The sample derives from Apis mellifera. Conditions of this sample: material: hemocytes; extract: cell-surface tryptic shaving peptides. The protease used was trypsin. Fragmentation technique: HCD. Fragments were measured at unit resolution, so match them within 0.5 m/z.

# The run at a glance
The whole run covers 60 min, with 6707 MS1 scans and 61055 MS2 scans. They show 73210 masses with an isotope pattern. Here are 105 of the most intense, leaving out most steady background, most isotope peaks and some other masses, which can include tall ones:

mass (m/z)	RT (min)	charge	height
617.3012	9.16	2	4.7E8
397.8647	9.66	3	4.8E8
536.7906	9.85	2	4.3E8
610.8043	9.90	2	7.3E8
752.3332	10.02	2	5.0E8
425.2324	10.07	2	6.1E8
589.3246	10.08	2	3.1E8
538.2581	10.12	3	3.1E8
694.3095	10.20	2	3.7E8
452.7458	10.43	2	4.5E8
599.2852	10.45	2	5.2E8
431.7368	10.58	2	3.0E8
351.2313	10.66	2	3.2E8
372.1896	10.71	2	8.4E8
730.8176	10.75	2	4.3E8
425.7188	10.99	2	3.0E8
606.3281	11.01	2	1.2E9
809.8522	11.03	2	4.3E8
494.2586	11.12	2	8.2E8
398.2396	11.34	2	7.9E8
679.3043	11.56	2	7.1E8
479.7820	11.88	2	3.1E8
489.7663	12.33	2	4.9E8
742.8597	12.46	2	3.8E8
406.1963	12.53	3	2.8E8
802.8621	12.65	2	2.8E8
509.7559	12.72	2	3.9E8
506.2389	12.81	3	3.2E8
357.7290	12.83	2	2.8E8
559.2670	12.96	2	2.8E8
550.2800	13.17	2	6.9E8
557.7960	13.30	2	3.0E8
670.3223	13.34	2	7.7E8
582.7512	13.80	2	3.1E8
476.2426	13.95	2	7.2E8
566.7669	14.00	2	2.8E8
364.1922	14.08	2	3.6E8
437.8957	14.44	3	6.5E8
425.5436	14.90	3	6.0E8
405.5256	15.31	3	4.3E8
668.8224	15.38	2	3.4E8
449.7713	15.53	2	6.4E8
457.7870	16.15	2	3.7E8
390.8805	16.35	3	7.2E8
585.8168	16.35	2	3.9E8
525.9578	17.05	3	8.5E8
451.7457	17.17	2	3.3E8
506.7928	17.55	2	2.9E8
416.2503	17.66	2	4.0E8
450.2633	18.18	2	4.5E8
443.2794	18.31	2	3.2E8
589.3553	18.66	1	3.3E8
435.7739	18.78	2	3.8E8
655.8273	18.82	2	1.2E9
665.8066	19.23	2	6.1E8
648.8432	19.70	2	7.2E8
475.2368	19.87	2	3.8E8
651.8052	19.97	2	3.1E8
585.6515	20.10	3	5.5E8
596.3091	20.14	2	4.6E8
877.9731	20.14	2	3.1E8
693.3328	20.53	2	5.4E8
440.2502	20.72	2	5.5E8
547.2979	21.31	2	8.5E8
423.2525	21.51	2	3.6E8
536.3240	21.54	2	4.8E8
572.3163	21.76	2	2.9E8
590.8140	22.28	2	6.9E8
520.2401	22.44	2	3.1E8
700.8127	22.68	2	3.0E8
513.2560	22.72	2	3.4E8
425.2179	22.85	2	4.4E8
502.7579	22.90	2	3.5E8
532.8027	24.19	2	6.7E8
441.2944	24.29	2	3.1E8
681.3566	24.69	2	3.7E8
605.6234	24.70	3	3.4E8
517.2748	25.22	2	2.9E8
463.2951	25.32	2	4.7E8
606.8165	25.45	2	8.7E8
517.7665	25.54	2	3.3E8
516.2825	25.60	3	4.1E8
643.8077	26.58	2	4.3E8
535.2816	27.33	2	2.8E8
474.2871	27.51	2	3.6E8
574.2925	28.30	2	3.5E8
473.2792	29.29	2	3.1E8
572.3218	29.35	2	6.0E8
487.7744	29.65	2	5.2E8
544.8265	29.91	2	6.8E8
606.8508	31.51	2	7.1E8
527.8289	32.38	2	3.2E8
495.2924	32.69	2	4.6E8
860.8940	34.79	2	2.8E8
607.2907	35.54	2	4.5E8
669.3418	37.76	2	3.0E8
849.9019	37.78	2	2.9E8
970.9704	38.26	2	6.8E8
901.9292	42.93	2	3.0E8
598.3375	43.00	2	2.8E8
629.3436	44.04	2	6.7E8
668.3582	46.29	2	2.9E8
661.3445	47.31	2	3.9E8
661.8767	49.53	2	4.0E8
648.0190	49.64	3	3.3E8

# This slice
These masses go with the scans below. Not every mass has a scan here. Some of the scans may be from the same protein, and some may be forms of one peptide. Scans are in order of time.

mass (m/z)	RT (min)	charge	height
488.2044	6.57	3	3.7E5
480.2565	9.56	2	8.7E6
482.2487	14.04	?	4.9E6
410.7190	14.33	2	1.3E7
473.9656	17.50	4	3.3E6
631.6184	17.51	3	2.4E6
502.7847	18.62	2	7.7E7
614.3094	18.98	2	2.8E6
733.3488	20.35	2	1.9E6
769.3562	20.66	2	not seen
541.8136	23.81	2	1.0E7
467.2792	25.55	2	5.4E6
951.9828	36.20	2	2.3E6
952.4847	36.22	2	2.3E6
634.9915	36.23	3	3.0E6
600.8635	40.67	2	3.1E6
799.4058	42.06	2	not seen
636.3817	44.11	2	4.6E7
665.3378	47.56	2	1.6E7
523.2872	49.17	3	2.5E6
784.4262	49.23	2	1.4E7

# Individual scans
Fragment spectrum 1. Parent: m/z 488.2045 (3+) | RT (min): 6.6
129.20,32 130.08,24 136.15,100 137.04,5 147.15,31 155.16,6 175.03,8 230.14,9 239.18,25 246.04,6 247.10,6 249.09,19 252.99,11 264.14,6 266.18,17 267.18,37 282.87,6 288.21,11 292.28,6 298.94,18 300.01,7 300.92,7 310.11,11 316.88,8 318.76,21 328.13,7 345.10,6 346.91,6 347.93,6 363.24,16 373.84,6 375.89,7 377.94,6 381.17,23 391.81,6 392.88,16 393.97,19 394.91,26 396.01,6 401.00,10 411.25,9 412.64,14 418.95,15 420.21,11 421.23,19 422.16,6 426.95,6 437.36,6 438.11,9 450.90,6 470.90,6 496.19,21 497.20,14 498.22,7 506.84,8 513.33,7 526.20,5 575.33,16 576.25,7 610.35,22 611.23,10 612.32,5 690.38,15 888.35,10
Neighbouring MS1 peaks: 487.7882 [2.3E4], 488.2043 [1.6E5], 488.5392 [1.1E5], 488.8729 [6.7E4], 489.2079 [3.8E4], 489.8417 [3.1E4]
Suggested sequence: HENDNYDHQYK, confident
Protein: Protein catecholamines up (412094, A0A7M7GXG9)
Explained peaks: 129.20: y1-H2O, 136.15: immonium Y, 147.15: y1, 239.18: a2, 267.18: b2, 288.21: y4²⁺, 292.28: y2-H2O, 310.11: y2, 363.24: b3-H2O, 381.17: b3, 420.21: y3-H2O, 421.23: y3-NH3, 422.16: y3-NH3 M+1, 496.19: b4, 513.33: b8²⁺, 575.33: y4, 576.25: y4 M+1, 610.35: b5, 611.23: b5 M+1, 690.38: y5, 888.35: b7

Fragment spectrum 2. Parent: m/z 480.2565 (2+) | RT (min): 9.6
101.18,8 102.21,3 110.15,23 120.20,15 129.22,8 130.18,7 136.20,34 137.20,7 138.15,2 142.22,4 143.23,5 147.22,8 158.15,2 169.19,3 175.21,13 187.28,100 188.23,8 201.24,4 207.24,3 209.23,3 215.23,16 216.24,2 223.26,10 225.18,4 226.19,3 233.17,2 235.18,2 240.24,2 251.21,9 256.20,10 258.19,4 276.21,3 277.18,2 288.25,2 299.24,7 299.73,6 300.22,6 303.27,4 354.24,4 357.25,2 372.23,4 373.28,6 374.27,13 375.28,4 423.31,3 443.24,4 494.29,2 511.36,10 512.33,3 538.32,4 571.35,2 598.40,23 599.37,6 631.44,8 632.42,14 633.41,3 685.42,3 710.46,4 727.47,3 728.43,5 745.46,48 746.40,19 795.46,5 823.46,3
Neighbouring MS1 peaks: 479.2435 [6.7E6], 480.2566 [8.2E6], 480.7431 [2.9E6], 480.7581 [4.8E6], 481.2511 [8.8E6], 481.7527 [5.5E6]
Suggested sequence: TIFSHAQR, confident
Protein: 40S ribosomal protein S27 (LOC726295, A0A7M7IEV7)
Explained peaks: 110.15: immonium H, 120.20: immonium F, 158.15: y1-NH3, 175.21: y1, 187.28: a2, 215.23: b2, 256.20: y4²⁺, 303.27: y2, 357.25: y3-NH3, 373.28: y6²⁺, 374.27: y3, 375.28: y3 M+1, 494.29: y4-NH3, 511.36: y4, 512.33: y4 M+1, 598.40: y5, 599.37: y5 M+1, 727.47: y6-H2O, 728.43: y6-NH3, 745.46: y6, 746.40: y6 M+1

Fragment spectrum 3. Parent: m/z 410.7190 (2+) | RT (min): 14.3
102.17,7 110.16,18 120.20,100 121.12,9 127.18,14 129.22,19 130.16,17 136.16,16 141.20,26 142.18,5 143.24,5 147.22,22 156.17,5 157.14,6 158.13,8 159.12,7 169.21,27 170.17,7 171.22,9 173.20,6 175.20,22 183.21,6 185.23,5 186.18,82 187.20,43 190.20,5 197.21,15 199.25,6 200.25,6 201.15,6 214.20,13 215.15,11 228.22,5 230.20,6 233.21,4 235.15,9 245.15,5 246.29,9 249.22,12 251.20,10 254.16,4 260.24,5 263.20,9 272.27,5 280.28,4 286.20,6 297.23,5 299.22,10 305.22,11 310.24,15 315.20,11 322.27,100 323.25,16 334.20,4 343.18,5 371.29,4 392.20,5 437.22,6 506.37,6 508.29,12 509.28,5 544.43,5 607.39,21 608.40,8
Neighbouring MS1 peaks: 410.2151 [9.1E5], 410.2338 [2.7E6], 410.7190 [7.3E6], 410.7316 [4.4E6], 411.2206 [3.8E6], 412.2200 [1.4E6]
Suggested sequence: NVVADFR, probable
Protein: Carboxypeptidase Q (410149, A0A7M7LQ78)
Explained peaks: 120.20: immonium F, 157.14: y1-H2O, 158.13: y1-NH3, 175.20: y1, 186.18: a2, 197.21: b2-NH3, 214.20: b2, 305.22: y2-NH3, 322.27: y2, 437.22: y3, 508.29: y4, 509.28: y4 M+1, 607.39: y5, 608.40: y5 M+1

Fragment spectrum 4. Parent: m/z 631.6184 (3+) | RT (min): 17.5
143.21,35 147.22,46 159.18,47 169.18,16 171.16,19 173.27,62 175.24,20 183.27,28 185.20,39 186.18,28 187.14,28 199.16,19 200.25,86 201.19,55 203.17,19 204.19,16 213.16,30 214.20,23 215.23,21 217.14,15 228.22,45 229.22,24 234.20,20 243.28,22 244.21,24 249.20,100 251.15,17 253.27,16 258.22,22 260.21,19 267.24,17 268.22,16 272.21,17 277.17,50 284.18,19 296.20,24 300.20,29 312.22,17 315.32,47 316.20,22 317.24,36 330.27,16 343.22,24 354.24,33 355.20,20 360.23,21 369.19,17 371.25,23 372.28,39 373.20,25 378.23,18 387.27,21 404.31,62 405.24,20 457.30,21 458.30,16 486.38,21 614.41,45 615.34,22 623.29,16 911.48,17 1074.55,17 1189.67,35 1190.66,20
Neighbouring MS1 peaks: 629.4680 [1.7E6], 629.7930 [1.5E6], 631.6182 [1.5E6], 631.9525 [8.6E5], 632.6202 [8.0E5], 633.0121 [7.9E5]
Suggested sequence: FETVNIDYNSSHDHSK, confident
Protein: Deoxyribonuclease-2-alpha (413489, A0A7M7R985)
Explained peaks: 147.22: y1, 217.14: y2-NH3, 234.20: y2, 249.20: a2, 277.17: b2, 312.22: y5²⁺, 360.23: b3-H2O, 371.25: y3, 378.23: b3, 486.38: y4, 623.29: y5, 911.48: y8, 1074.55: y9, 1189.67: y10, 1190.66: y10 M+1

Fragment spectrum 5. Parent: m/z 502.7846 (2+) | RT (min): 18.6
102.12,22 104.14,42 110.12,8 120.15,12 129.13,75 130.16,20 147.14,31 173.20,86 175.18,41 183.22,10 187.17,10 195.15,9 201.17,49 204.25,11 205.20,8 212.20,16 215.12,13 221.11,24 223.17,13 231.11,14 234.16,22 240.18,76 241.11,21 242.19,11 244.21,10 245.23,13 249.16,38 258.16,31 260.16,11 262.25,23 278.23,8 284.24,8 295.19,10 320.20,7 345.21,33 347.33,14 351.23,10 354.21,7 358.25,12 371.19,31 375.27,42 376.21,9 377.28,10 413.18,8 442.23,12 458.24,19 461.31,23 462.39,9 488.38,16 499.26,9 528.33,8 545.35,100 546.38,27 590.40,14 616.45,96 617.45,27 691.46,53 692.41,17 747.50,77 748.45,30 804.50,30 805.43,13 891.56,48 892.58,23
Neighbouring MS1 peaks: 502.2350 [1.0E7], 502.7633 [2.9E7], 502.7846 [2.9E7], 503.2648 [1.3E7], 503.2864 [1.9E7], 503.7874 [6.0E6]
Suggested sequence: ISITENLSK, confident
Protein: Protein catecholamines up (412094, A0A7M7GXG9)
Explained peaks: 129.13: y1-H2O, 147.14: y1, 173.20: a2, 183.22: b2-H2O, 201.17: b2, 234.16: y2, 347.33: y3, 461.31: y4, 462.39: y4 M+1, 590.40: y5, 691.46: y6, 692.41: y6 M+1, 804.50: y7, 805.43: y7 M+1, 891.56: y8, 892.58: y8 M+1

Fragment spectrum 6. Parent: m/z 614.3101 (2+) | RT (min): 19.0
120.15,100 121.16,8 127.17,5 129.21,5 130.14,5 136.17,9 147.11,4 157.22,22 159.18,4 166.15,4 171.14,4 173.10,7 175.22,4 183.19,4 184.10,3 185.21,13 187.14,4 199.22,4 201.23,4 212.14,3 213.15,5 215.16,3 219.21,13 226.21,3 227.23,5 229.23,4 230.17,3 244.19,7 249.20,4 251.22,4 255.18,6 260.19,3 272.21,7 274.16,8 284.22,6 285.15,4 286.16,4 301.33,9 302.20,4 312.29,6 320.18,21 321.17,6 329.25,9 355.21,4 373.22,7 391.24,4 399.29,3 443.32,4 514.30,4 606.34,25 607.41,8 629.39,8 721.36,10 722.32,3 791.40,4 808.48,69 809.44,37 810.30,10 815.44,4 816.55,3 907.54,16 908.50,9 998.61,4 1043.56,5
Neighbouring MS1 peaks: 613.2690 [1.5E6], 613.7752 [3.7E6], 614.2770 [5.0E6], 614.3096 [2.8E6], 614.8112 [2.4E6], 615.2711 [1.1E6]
Suggested sequence: AINNWDNVGPK, probable
Protein: Polypeptide N-acetylgalactosaminyltransferase (LOC100578215, A0A7M7G9L5)
Explained peaks: 129.21: y1-H2O, 147.11: y1, 157.22: a2, 159.18: immonium W, 185.21: b2, 226.21: y2-H2O, 227.23: y2-NH3, 244.19: y2, 284.22: y3-NH3, 301.33: y3, 514.30: y5, 629.39: y6, 815.44: y7, 1043.56: y9

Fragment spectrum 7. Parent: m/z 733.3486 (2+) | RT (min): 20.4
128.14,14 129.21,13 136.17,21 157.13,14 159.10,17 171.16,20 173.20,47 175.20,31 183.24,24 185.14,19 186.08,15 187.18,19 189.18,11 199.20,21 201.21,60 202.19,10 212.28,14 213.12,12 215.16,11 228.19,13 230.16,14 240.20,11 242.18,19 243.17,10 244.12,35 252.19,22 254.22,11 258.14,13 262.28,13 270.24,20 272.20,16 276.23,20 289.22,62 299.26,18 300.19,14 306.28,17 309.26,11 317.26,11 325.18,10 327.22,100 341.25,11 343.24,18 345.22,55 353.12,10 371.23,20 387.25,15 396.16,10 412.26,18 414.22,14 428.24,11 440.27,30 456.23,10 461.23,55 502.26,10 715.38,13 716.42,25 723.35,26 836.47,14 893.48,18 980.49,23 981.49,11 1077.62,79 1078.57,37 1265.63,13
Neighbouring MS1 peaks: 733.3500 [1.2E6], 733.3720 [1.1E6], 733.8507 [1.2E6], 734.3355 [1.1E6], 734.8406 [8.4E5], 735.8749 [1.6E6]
Suggested sequence: VTSTPSGIFDGDNR, confident
Protein: Acyl-CoA Delta(11) desaturase (LOC412166, A0A7M7L667)
Explained peaks: 157.13: y1-H2O, 173.20: a2, 175.20: y1, 183.24: b2-H2O, 201.21: b2, 270.24: b3-H2O, 272.20: y2-NH3, 289.22: y2, 371.23: b4-H2O, 387.25: y3-NH3, 461.23: y4, 723.35: y6, 836.47: y7, 893.48: y8, 980.49: y9, 981.49: y9 M+1, 1077.62: y10, 1078.57: y10 M+1, 1265.63: y12

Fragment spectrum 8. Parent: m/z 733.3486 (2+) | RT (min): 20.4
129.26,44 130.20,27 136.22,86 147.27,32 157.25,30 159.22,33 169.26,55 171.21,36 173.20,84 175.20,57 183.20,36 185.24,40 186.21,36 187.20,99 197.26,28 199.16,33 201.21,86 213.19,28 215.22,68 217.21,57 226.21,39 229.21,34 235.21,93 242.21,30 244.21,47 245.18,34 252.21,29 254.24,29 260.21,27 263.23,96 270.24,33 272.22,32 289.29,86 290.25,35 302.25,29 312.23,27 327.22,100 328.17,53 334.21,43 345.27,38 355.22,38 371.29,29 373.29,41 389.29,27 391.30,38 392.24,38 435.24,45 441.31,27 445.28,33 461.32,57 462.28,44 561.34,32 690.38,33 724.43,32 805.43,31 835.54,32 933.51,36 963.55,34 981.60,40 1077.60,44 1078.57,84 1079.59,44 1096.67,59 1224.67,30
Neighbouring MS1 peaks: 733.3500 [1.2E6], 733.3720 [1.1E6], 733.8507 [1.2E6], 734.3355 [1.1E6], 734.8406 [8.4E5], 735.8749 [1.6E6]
The same precursor as scan 7 and at about the same time. Shared peaks include scan 7's b2, y1, y2, y4 and y10.
Suggested sequence: VTSTPSGIFDGDNR, probable
Protein: Acyl-CoA Delta(11) desaturase (LOC412166, A0A7M7L667)
Explained peaks: 157.25: y1-H2O, 173.20: a2, 175.20: y1, 183.20: b2-H2O, 201.21: b2, 260.21: a3, 270.24: b3-H2O, 289.29: y2, 371.29: b4-H2O, 389.29: b4, 461.32: y4, 724.43: prec-H2O²⁺, 1077.60: y10

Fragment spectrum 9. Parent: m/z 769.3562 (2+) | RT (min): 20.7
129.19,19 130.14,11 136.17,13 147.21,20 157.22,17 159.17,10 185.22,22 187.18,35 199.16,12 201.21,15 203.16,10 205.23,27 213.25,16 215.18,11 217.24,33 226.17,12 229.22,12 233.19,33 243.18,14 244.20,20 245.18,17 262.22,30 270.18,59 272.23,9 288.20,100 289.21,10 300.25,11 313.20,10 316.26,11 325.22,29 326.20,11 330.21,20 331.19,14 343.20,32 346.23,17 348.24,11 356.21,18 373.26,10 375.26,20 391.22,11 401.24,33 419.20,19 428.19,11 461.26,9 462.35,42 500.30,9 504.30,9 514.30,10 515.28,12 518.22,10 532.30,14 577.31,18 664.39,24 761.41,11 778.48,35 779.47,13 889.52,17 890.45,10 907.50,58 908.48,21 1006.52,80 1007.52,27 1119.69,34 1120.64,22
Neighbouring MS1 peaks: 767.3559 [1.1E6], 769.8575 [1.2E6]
Suggested sequence: ADTMLVENSDSLDK, confident
Protein: Carboxypeptidase Q (410149, A0A7M7LQ78)
Explained peaks: 129.19: y1-H2O, 147.21: y1, 159.17: a2, 187.18: b2, 244.20: y2-H2O, 262.22: y2, 270.18: b3-H2O, 288.20: b3, 375.26: y3, 391.22: a4, 401.24: b4-H2O, 419.20: b4, 462.35: y4, 504.30: a5, 514.30: b5-H2O, 532.30: b5, 577.31: y5, 664.39: y6, 778.48: y7, 779.47: y7 M+1, 889.52: y8-H2O, 907.50: y8, 908.48: y8 M+1, 1006.52: y9, 1007.52: y9 M+1, 1119.69: y10, 1120.64: y10 M+1

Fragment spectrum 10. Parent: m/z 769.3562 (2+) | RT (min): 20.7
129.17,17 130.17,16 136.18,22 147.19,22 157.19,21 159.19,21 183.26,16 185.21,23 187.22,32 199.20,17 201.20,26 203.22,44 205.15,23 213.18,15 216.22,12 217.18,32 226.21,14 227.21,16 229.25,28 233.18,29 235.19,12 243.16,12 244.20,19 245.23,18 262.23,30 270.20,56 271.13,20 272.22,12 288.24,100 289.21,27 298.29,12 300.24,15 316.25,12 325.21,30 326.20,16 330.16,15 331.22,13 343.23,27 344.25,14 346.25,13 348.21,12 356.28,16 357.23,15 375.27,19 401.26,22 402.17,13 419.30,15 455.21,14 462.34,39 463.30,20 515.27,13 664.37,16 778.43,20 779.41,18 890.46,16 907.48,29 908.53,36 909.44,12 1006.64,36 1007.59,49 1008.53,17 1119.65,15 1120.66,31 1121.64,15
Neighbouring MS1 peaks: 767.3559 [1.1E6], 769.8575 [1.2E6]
Same precursor as scan 9 and at about the same time. Shared peaks include scan 9's y2, y3, y4, y6, y7, y8, y9 and y10.
Suggested sequence: ADTMLVENSDSLDK, confident
Protein: Carboxypeptidase Q (410149, A0A7M7LQ78)
Explained peaks: 129.17: y1-H2O, 147.19: y1, 159.19: a2, 187.22: b2, 244.20: y2-H2O, 262.23: y2, 270.20: b3-H2O, 288.24: b3, 375.27: y3, 401.26: b4-H2O, 419.30: b4, 462.34: y4, 664.37: y6, 778.43: y7, 890.46: y8-NH3, 907.48: y8, 1006.64: y9, 1119.65: y10

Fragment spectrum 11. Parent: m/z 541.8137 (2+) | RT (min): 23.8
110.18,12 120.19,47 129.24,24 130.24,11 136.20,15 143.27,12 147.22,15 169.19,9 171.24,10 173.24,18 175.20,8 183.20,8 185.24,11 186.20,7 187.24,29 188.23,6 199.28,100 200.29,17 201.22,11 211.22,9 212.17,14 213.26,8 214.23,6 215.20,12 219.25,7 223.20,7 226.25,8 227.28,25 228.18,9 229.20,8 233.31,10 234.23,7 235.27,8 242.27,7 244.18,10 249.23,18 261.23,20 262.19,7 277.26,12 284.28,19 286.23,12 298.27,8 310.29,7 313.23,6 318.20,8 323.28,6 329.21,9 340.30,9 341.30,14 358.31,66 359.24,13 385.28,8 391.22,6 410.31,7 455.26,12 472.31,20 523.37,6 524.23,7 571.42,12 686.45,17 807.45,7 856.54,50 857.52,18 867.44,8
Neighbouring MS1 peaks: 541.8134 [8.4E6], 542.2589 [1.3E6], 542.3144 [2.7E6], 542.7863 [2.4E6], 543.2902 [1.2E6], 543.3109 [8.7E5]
Suggested sequence: IIGIDVNPNK, confident
Protein: S-(hydroxymethyl)glutathione dehydrogenase (409773, A0A7M7TF27)
Explained peaks: 129.24: y1-H2O, 147.22: y1, 199.28: a2, 227.28: b2, 244.18: y2-NH3, 261.23: y2, 284.28: b3, 286.23: y5²⁺, 340.30: y3-H2O, 341.30: y3-NH3, 358.31: y3, 359.24: y3 M+1, 472.31: y4, 571.42: y5, 686.45: y6, 856.54: y8, 857.52: y8 M+1

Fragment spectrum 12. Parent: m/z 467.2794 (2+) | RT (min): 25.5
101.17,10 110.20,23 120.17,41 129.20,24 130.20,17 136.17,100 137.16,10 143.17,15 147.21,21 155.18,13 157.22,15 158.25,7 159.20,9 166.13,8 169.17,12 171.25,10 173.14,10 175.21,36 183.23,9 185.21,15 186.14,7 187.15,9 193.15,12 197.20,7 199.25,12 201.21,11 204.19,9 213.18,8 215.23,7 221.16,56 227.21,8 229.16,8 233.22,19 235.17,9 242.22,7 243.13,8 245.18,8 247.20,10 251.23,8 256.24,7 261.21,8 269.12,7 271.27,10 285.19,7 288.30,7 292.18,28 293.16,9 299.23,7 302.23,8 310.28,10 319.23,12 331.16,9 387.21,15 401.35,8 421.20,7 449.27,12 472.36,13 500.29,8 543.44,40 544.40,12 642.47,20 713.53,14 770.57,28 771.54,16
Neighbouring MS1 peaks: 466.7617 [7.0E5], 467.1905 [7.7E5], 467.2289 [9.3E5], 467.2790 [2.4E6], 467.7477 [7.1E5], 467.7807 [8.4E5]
Suggested sequence: YGAVAALIR, confident
Protein: Carboxypeptidase Q (410149, A0A7M7LQ78)
Explained peaks: 175.21: y1, 193.15: a2, 221.16: b2, 271.27: y2-NH3, 288.30: y2, 292.18: b3, 401.35: y3, 472.36: y4, 543.44: y5, 544.40: y5 M+1, 642.47: y6, 713.53: y7, 770.57: y8, 771.54: y8 M+1

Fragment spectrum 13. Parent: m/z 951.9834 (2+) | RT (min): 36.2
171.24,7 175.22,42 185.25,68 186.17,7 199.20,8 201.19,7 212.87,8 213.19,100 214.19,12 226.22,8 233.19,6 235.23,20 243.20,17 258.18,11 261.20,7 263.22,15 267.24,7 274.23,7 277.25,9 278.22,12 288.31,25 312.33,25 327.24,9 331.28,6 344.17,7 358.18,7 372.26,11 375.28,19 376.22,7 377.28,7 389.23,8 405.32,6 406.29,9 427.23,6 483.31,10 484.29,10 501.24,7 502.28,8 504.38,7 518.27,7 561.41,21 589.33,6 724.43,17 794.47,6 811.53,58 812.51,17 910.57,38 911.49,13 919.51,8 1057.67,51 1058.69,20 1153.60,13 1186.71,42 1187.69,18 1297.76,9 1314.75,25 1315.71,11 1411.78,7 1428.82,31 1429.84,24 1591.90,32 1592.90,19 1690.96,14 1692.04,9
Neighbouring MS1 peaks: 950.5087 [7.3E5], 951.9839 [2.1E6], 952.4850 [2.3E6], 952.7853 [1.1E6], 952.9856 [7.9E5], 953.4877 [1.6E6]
Suggested sequence: IVVYNQEFVSYGETVR, confident
Protein: Carboxypeptidase Q (410149, A0A7M7LQ78)
Explained peaks: 175.22: y1, 185.25: a2, 213.19: b2, 274.23: y2, 312.33: b3, 358.18: y3-NH3, 375.28: y3, 504.38: y4, 561.41: y5, 589.33: b5, 724.43: y6, 794.47: y7-NH3, 811.53: y7, 812.51: y7 M+1, 910.57: y8, 911.49: y8 M+1, 1057.67: y9, 1058.69: y9 M+1, 1186.71: y10, 1187.69: y10 M+1, 1297.76: y11-NH3, 1314.75: y11, 1315.71: y11 M+1, 1411.78: y12-NH3, 1428.82: y12, 1429.84: y12 M+1, 1591.90: y13, 1592.90: y13 M+1, 1690.96: y14, 1692.04: y14 M+1

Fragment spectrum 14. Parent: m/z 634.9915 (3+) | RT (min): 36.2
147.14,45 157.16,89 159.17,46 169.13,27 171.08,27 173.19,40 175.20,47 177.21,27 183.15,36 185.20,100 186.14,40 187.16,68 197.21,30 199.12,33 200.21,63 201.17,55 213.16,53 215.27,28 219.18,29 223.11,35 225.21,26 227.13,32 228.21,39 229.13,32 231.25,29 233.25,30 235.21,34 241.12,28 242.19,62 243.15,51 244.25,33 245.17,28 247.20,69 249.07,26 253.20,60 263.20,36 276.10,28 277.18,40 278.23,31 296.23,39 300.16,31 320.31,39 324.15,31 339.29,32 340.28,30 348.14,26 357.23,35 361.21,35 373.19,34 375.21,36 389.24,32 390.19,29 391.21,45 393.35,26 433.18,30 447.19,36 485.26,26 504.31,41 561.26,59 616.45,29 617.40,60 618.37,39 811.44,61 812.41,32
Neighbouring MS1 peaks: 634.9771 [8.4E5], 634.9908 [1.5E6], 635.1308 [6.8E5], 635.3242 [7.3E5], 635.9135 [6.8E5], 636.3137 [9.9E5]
The same neutral mass as scan 13, at another charge and at about the same time. The peaks in common include that scan's b2, y1, y3, y4, y5 and y7.
Suggested sequence: IVVYNQEFVSYGETVR, probable
Protein: Carboxypeptidase Q (410149, A0A7M7LQ78)
Explained peaks: 157.16: y1-H2O, 175.20: y1, 185.20: a2, 213.16: b2, 375.21: y3, 504.31: y4, 561.26: y5, 811.44: y7, 812.41: y7 M+1

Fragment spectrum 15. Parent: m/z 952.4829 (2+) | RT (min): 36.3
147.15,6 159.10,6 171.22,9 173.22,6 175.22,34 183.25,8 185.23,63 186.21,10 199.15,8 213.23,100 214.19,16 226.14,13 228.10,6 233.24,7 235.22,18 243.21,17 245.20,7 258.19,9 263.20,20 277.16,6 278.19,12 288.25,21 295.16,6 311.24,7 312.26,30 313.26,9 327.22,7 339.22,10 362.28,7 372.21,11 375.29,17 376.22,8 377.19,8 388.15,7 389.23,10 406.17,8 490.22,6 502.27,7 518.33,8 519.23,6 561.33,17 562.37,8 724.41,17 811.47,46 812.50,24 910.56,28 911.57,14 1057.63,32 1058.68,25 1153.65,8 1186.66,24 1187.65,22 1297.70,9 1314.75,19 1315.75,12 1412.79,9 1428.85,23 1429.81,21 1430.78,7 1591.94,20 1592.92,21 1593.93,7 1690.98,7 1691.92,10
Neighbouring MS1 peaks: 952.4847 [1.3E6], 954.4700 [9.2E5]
Suggested sequence: IVVYNQEFVSYGETVR via the M+1 peak, confident
Protein: Carboxypeptidase Q (410149, A0A7M7LQ78)
Explained peaks: 175.22: y1, 185.23: a2, 213.23: b2, 312.26: b3, 375.29: y3, 561.33: y5, 562.37: y5 M+1, 724.41: y6, 811.47: y7, 812.50: y7 M+1, 910.56: y8, 911.57: y8 M+1, 1057.63: y9, 1058.68: y9 M+1, 1186.66: y10, 1187.65: y10 M+1, 1297.70: y11-NH3, 1314.75: y11, 1315.75: y11 M+1, 1428.85: y12, 1429.81: y12 M+1, 1591.94: y13, 1592.92: y13 M+1, 1690.98: y14

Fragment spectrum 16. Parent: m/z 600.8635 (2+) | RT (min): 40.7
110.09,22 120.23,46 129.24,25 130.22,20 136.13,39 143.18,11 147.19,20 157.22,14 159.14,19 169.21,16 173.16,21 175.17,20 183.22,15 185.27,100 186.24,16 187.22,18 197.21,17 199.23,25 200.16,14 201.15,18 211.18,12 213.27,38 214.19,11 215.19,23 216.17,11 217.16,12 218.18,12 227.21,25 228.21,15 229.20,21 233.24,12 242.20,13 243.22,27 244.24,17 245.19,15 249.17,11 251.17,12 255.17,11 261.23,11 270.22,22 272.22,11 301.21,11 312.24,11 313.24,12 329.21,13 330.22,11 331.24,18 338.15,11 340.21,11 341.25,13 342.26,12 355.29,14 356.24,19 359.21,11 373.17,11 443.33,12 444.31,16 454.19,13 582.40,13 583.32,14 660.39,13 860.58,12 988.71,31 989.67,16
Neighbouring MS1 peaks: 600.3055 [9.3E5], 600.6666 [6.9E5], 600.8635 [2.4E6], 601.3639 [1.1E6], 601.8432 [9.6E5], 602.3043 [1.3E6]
Suggested sequence: IVGASLTDILAK, confident
Protein: Large ribosomal subunit protein eL24 (724142, A0A7M7G6U3)
Explained peaks: 147.19: y1, 185.27: a2, 201.15: y2-NH3, 213.27: b2, 218.18: y2, 242.20: a3, 270.22: b3, 313.24: a4 or y3-H2O, 331.24: y3, 341.25: b4, 444.31: y4, 660.39: y6, 860.58: y8, 988.71: y10, 989.67: y10 M+1

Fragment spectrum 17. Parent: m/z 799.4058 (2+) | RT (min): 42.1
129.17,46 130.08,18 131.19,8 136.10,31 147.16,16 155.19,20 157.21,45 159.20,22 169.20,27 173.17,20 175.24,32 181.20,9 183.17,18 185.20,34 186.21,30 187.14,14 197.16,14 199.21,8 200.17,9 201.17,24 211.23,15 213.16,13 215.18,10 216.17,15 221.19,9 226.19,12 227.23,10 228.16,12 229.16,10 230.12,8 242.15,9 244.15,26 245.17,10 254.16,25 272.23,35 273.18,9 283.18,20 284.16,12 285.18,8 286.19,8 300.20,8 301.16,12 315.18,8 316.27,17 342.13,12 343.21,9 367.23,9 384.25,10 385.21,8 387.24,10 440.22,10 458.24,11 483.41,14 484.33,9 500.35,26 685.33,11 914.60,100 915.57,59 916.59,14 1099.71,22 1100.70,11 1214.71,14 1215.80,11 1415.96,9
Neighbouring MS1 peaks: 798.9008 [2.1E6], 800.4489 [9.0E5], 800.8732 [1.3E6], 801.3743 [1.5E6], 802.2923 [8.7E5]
Suggested sequence: not identified

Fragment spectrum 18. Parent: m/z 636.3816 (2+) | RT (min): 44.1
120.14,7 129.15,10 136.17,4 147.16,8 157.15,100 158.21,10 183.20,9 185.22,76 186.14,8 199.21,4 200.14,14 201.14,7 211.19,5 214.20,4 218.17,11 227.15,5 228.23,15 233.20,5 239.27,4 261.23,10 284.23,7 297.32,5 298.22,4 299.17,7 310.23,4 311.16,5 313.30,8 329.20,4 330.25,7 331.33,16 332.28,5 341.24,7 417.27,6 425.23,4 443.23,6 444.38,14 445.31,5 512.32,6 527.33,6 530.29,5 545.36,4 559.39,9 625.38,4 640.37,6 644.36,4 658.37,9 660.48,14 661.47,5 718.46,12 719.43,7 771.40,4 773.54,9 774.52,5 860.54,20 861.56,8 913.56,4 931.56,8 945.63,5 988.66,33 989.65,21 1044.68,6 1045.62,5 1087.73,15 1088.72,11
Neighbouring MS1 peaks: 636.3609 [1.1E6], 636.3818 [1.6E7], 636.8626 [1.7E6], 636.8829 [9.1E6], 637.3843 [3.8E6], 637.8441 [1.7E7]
Compared with scan 16, the neutral mass is about 71.04 Da heavier. Shared peaks include scan 16's y1, y2, y3, y4, y6, y8 and y10. Moved by the same mass: scan 16's b2 to 284.23 (b3 here), b3 to 341.24 (b4 here).
Suggested sequence: AIVGASLTDILAK, confident
Protein: Large ribosomal subunit protein eL24 (724142, A0A7M7G6U3)
Explained peaks: 129.15: y1-H2O, 147.16: y1, 157.15: a2, 185.22: b2, 200.14: y2-H2O, 218.17: y2, 284.23: b3, 313.30: a4 or y3-H2O, 331.33: y3, 341.24: b4, 444.38: y4, 445.31: y4 M+1, 559.39: y5, 660.48: y6, 661.47: y6 M+1, 773.54: y7, 774.52: y7 M+1, 860.54: y8, 861.56: y8 M+1, 931.56: y9, 988.66: y10, 989.65: y10 M+1, 1087.73: y11, 1088.72: y11 M+1

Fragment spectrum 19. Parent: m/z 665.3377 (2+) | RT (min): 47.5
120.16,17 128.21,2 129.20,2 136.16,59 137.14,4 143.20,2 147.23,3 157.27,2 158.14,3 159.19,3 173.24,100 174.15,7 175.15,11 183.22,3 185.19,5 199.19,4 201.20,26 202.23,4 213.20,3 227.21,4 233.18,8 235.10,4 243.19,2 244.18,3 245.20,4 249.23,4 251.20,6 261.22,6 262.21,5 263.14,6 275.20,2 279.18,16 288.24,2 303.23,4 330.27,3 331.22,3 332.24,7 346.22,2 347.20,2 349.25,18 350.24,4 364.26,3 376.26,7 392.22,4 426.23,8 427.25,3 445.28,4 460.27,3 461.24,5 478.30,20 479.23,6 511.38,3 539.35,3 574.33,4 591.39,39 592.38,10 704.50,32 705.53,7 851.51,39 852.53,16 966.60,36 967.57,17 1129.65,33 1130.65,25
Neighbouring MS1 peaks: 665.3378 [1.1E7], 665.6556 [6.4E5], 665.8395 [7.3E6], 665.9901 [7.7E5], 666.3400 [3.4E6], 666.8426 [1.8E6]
Suggested sequence: SLYDFLLESSR, confident
Protein: PRA1 family protein (410130, A0A7M7GAF2)
Explained peaks: 120.16: immonium F, 136.16: immonium Y, 157.27: y1-H2O, 158.14: y1-NH3, 173.24: a2, 175.15: y1, 183.22: b2-H2O, 201.20: b2, 244.18: y2-H2O, 245.20: y2-NH3, 262.21: y2, 332.24: y3-NH3, 346.22: b3-H2O, 349.25: y3, 350.24: y3 M+1, 364.26: b3, 426.23: y7²⁺, 460.27: y4-H2O, 478.30: y4, 574.33: y5-NH3, 591.39: y5, 592.38: y5 M+1, 704.50: y6, 705.53: y6 M+1, 851.51: y7, 852.53: b7, 966.60: y8, 967.57: y8 M+1, 1129.65: y9, 1130.65: y9 M+1

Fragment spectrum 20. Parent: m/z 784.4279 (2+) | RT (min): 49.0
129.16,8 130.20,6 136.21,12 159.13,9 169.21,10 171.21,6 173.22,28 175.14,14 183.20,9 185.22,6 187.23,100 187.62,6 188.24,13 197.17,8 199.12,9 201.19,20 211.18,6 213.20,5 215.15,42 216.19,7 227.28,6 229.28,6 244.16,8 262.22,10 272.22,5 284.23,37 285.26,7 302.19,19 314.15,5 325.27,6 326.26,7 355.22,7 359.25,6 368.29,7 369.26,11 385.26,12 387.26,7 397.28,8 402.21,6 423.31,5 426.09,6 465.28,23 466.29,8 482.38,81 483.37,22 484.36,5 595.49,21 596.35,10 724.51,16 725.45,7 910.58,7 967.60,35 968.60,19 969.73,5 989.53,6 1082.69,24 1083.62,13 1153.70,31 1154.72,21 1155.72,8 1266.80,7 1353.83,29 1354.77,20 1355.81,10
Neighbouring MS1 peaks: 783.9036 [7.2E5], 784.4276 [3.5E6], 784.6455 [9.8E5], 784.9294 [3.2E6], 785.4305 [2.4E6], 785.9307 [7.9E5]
Suggested sequence: TISIADGWELPPLR, confident
Protein: PRA1 family protein (410130, A0A7M7GAF2)
Explained peaks: 159.13: immonium W, 175.14: y1, 187.23: a2, 197.17: b2-H2O, 215.15: b2, 284.23: b3-H2O, 302.19: b3, 368.29: y3-NH3, 385.26: y3, 387.26: a4, 397.28: b4-H2O, 465.28: y4-NH3, 466.29: y4-NH3 M+1, 482.38: y4, 483.37: y4 M+1, 595.49: y5, 596.35: y5 M+1, 724.51: y6, 725.45: y6 M+1, 910.58: y7, 967.60: y8, 968.60: y8 M+1, 1082.69: y9, 1083.62: y9 M+1, 1153.70: y10, 1154.72: y10 M+1, 1266.80: y11, 1353.83: y12, 1354.77: y12 M+1

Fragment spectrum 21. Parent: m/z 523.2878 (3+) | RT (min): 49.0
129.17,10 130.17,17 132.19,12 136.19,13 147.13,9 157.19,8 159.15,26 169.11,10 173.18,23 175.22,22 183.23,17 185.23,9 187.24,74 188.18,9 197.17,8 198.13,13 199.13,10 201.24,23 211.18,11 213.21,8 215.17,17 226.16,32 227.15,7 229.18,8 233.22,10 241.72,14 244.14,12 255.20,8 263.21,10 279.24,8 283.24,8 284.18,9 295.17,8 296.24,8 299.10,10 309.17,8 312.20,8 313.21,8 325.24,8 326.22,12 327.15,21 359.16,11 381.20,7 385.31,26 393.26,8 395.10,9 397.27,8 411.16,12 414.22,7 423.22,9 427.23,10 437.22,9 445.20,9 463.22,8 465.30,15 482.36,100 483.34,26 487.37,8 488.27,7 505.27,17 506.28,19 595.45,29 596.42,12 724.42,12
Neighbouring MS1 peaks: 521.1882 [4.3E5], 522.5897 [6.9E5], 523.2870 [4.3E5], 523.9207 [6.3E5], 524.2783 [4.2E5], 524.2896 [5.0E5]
The same neutral mass as scan 20, at another charge and at about the same time. Shared peaks include scan 20's b2, y1, y3, y4, y5 and y6.
Suggested sequence: TISIADGWELPPLR, probable
Protein: PRA1 family protein (410130, A0A7M7GAF2)
Explained peaks: 157.19: y1-H2O, 159.15: immonium W, 175.22: y1, 187.24: a2, 197.17: b2-H2O, 215.17: b2, 284.18: b3-H2O, 385.31: y3, 397.27: b4-H2O, 465.30: y4-NH3, 482.36: y4, 483.34: y4 M+1, 487.37: b9²⁺, 595.45: y5, 596.42: y5 M+1, 724.42: y6

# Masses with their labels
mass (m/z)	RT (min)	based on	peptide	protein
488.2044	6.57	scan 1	HENDNYDHQYK	Protein catecholamines up (A0A7M7GXG9)
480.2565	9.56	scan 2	TIFSHAQR	40S ribosomal protein S27 (A0A7M7IEV7)
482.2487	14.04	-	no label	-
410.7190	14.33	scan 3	NVVADFR	Carboxypeptidase Q (A0A7M7LQ78)
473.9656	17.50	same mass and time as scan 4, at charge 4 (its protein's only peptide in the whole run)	FETVNIDYNSSHDHSK	Deoxyribonuclease-2-alpha (A0A7M7R985) (rests on one peptide)
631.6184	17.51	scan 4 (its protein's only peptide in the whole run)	FETVNIDYNSSHDHSK	Deoxyribonuclease-2-alpha (A0A7M7R985) (rests on one peptide)
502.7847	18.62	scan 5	ISITENLSK	Protein catecholamines up (A0A7M7GXG9)
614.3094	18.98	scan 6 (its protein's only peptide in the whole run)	AINNWDNVGPK	Polypeptide N-acetylgalactosaminyltransferase (A0A7M7G9L5) (rests on one peptide)
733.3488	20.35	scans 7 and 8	VTSTPSGIFDGDNR	Acyl-CoA Delta(11) desaturase (A0A7M7L667)
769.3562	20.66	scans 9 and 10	ADTMLVENSDSLDK	Carboxypeptidase Q (A0A7M7LQ78)
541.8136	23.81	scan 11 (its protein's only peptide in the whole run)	IIGIDVNPNK	S-(hydroxymethyl)glutathione dehydrogenase (A0A7M7TF27) (rests on one peptide)
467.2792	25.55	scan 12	YGAVAALIR	Carboxypeptidase Q (A0A7M7LQ78)
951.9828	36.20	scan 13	IVVYNQEFVSYGETVR	Carboxypeptidase Q (A0A7M7LQ78)
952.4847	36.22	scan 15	IVVYNQEFVSYGETVR via the M+1 peak	Carboxypeptidase Q (A0A7M7LQ78)
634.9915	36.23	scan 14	IVVYNQEFVSYGETVR	Carboxypeptidase Q (A0A7M7LQ78)
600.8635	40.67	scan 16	IVGASLTDILAK	Large ribosomal subunit protein eL24 (A0A7M7G6U3)
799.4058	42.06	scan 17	no label	-
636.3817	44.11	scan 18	AIVGASLTDILAK	Large ribosomal subunit protein eL24 (A0A7M7G6U3)
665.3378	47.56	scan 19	SLYDFLLESSR	PRA1 family protein (A0A7M7GAF2)
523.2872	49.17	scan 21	TISIADGWELPPLR	PRA1 family protein (A0A7M7GAF2)
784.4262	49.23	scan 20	TISIADGWELPPLR	PRA1 family protein (A0A7M7GAF2)

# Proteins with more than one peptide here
- Scans 1 and 5: 2 peptides of Protein catecholamines up (412094, A0A7M7GXG9). These scans cover residues 74-84 and 218-226 of its 404 residues.
- Scans 3, 9, 10, 12, 13, 14 and 15: 4 peptides of Carboxypeptidase Q (410149, A0A7M7LQ78). These scans cover residues 176-191, 203-211, 276-282 and 443-456 of its 479 residues.
- Scans 16 and 18: 2 peptides of Large ribosomal subunit protein eL24 (724142, A0A7M7G6U3). These scans cover residues 81-93 of its 154 residues.
- Scans 19, 20 and 21: 2 peptides of PRA1 family protein (410130, A0A7M7GAF2). These scans cover residues 4-28 of its 196 residues.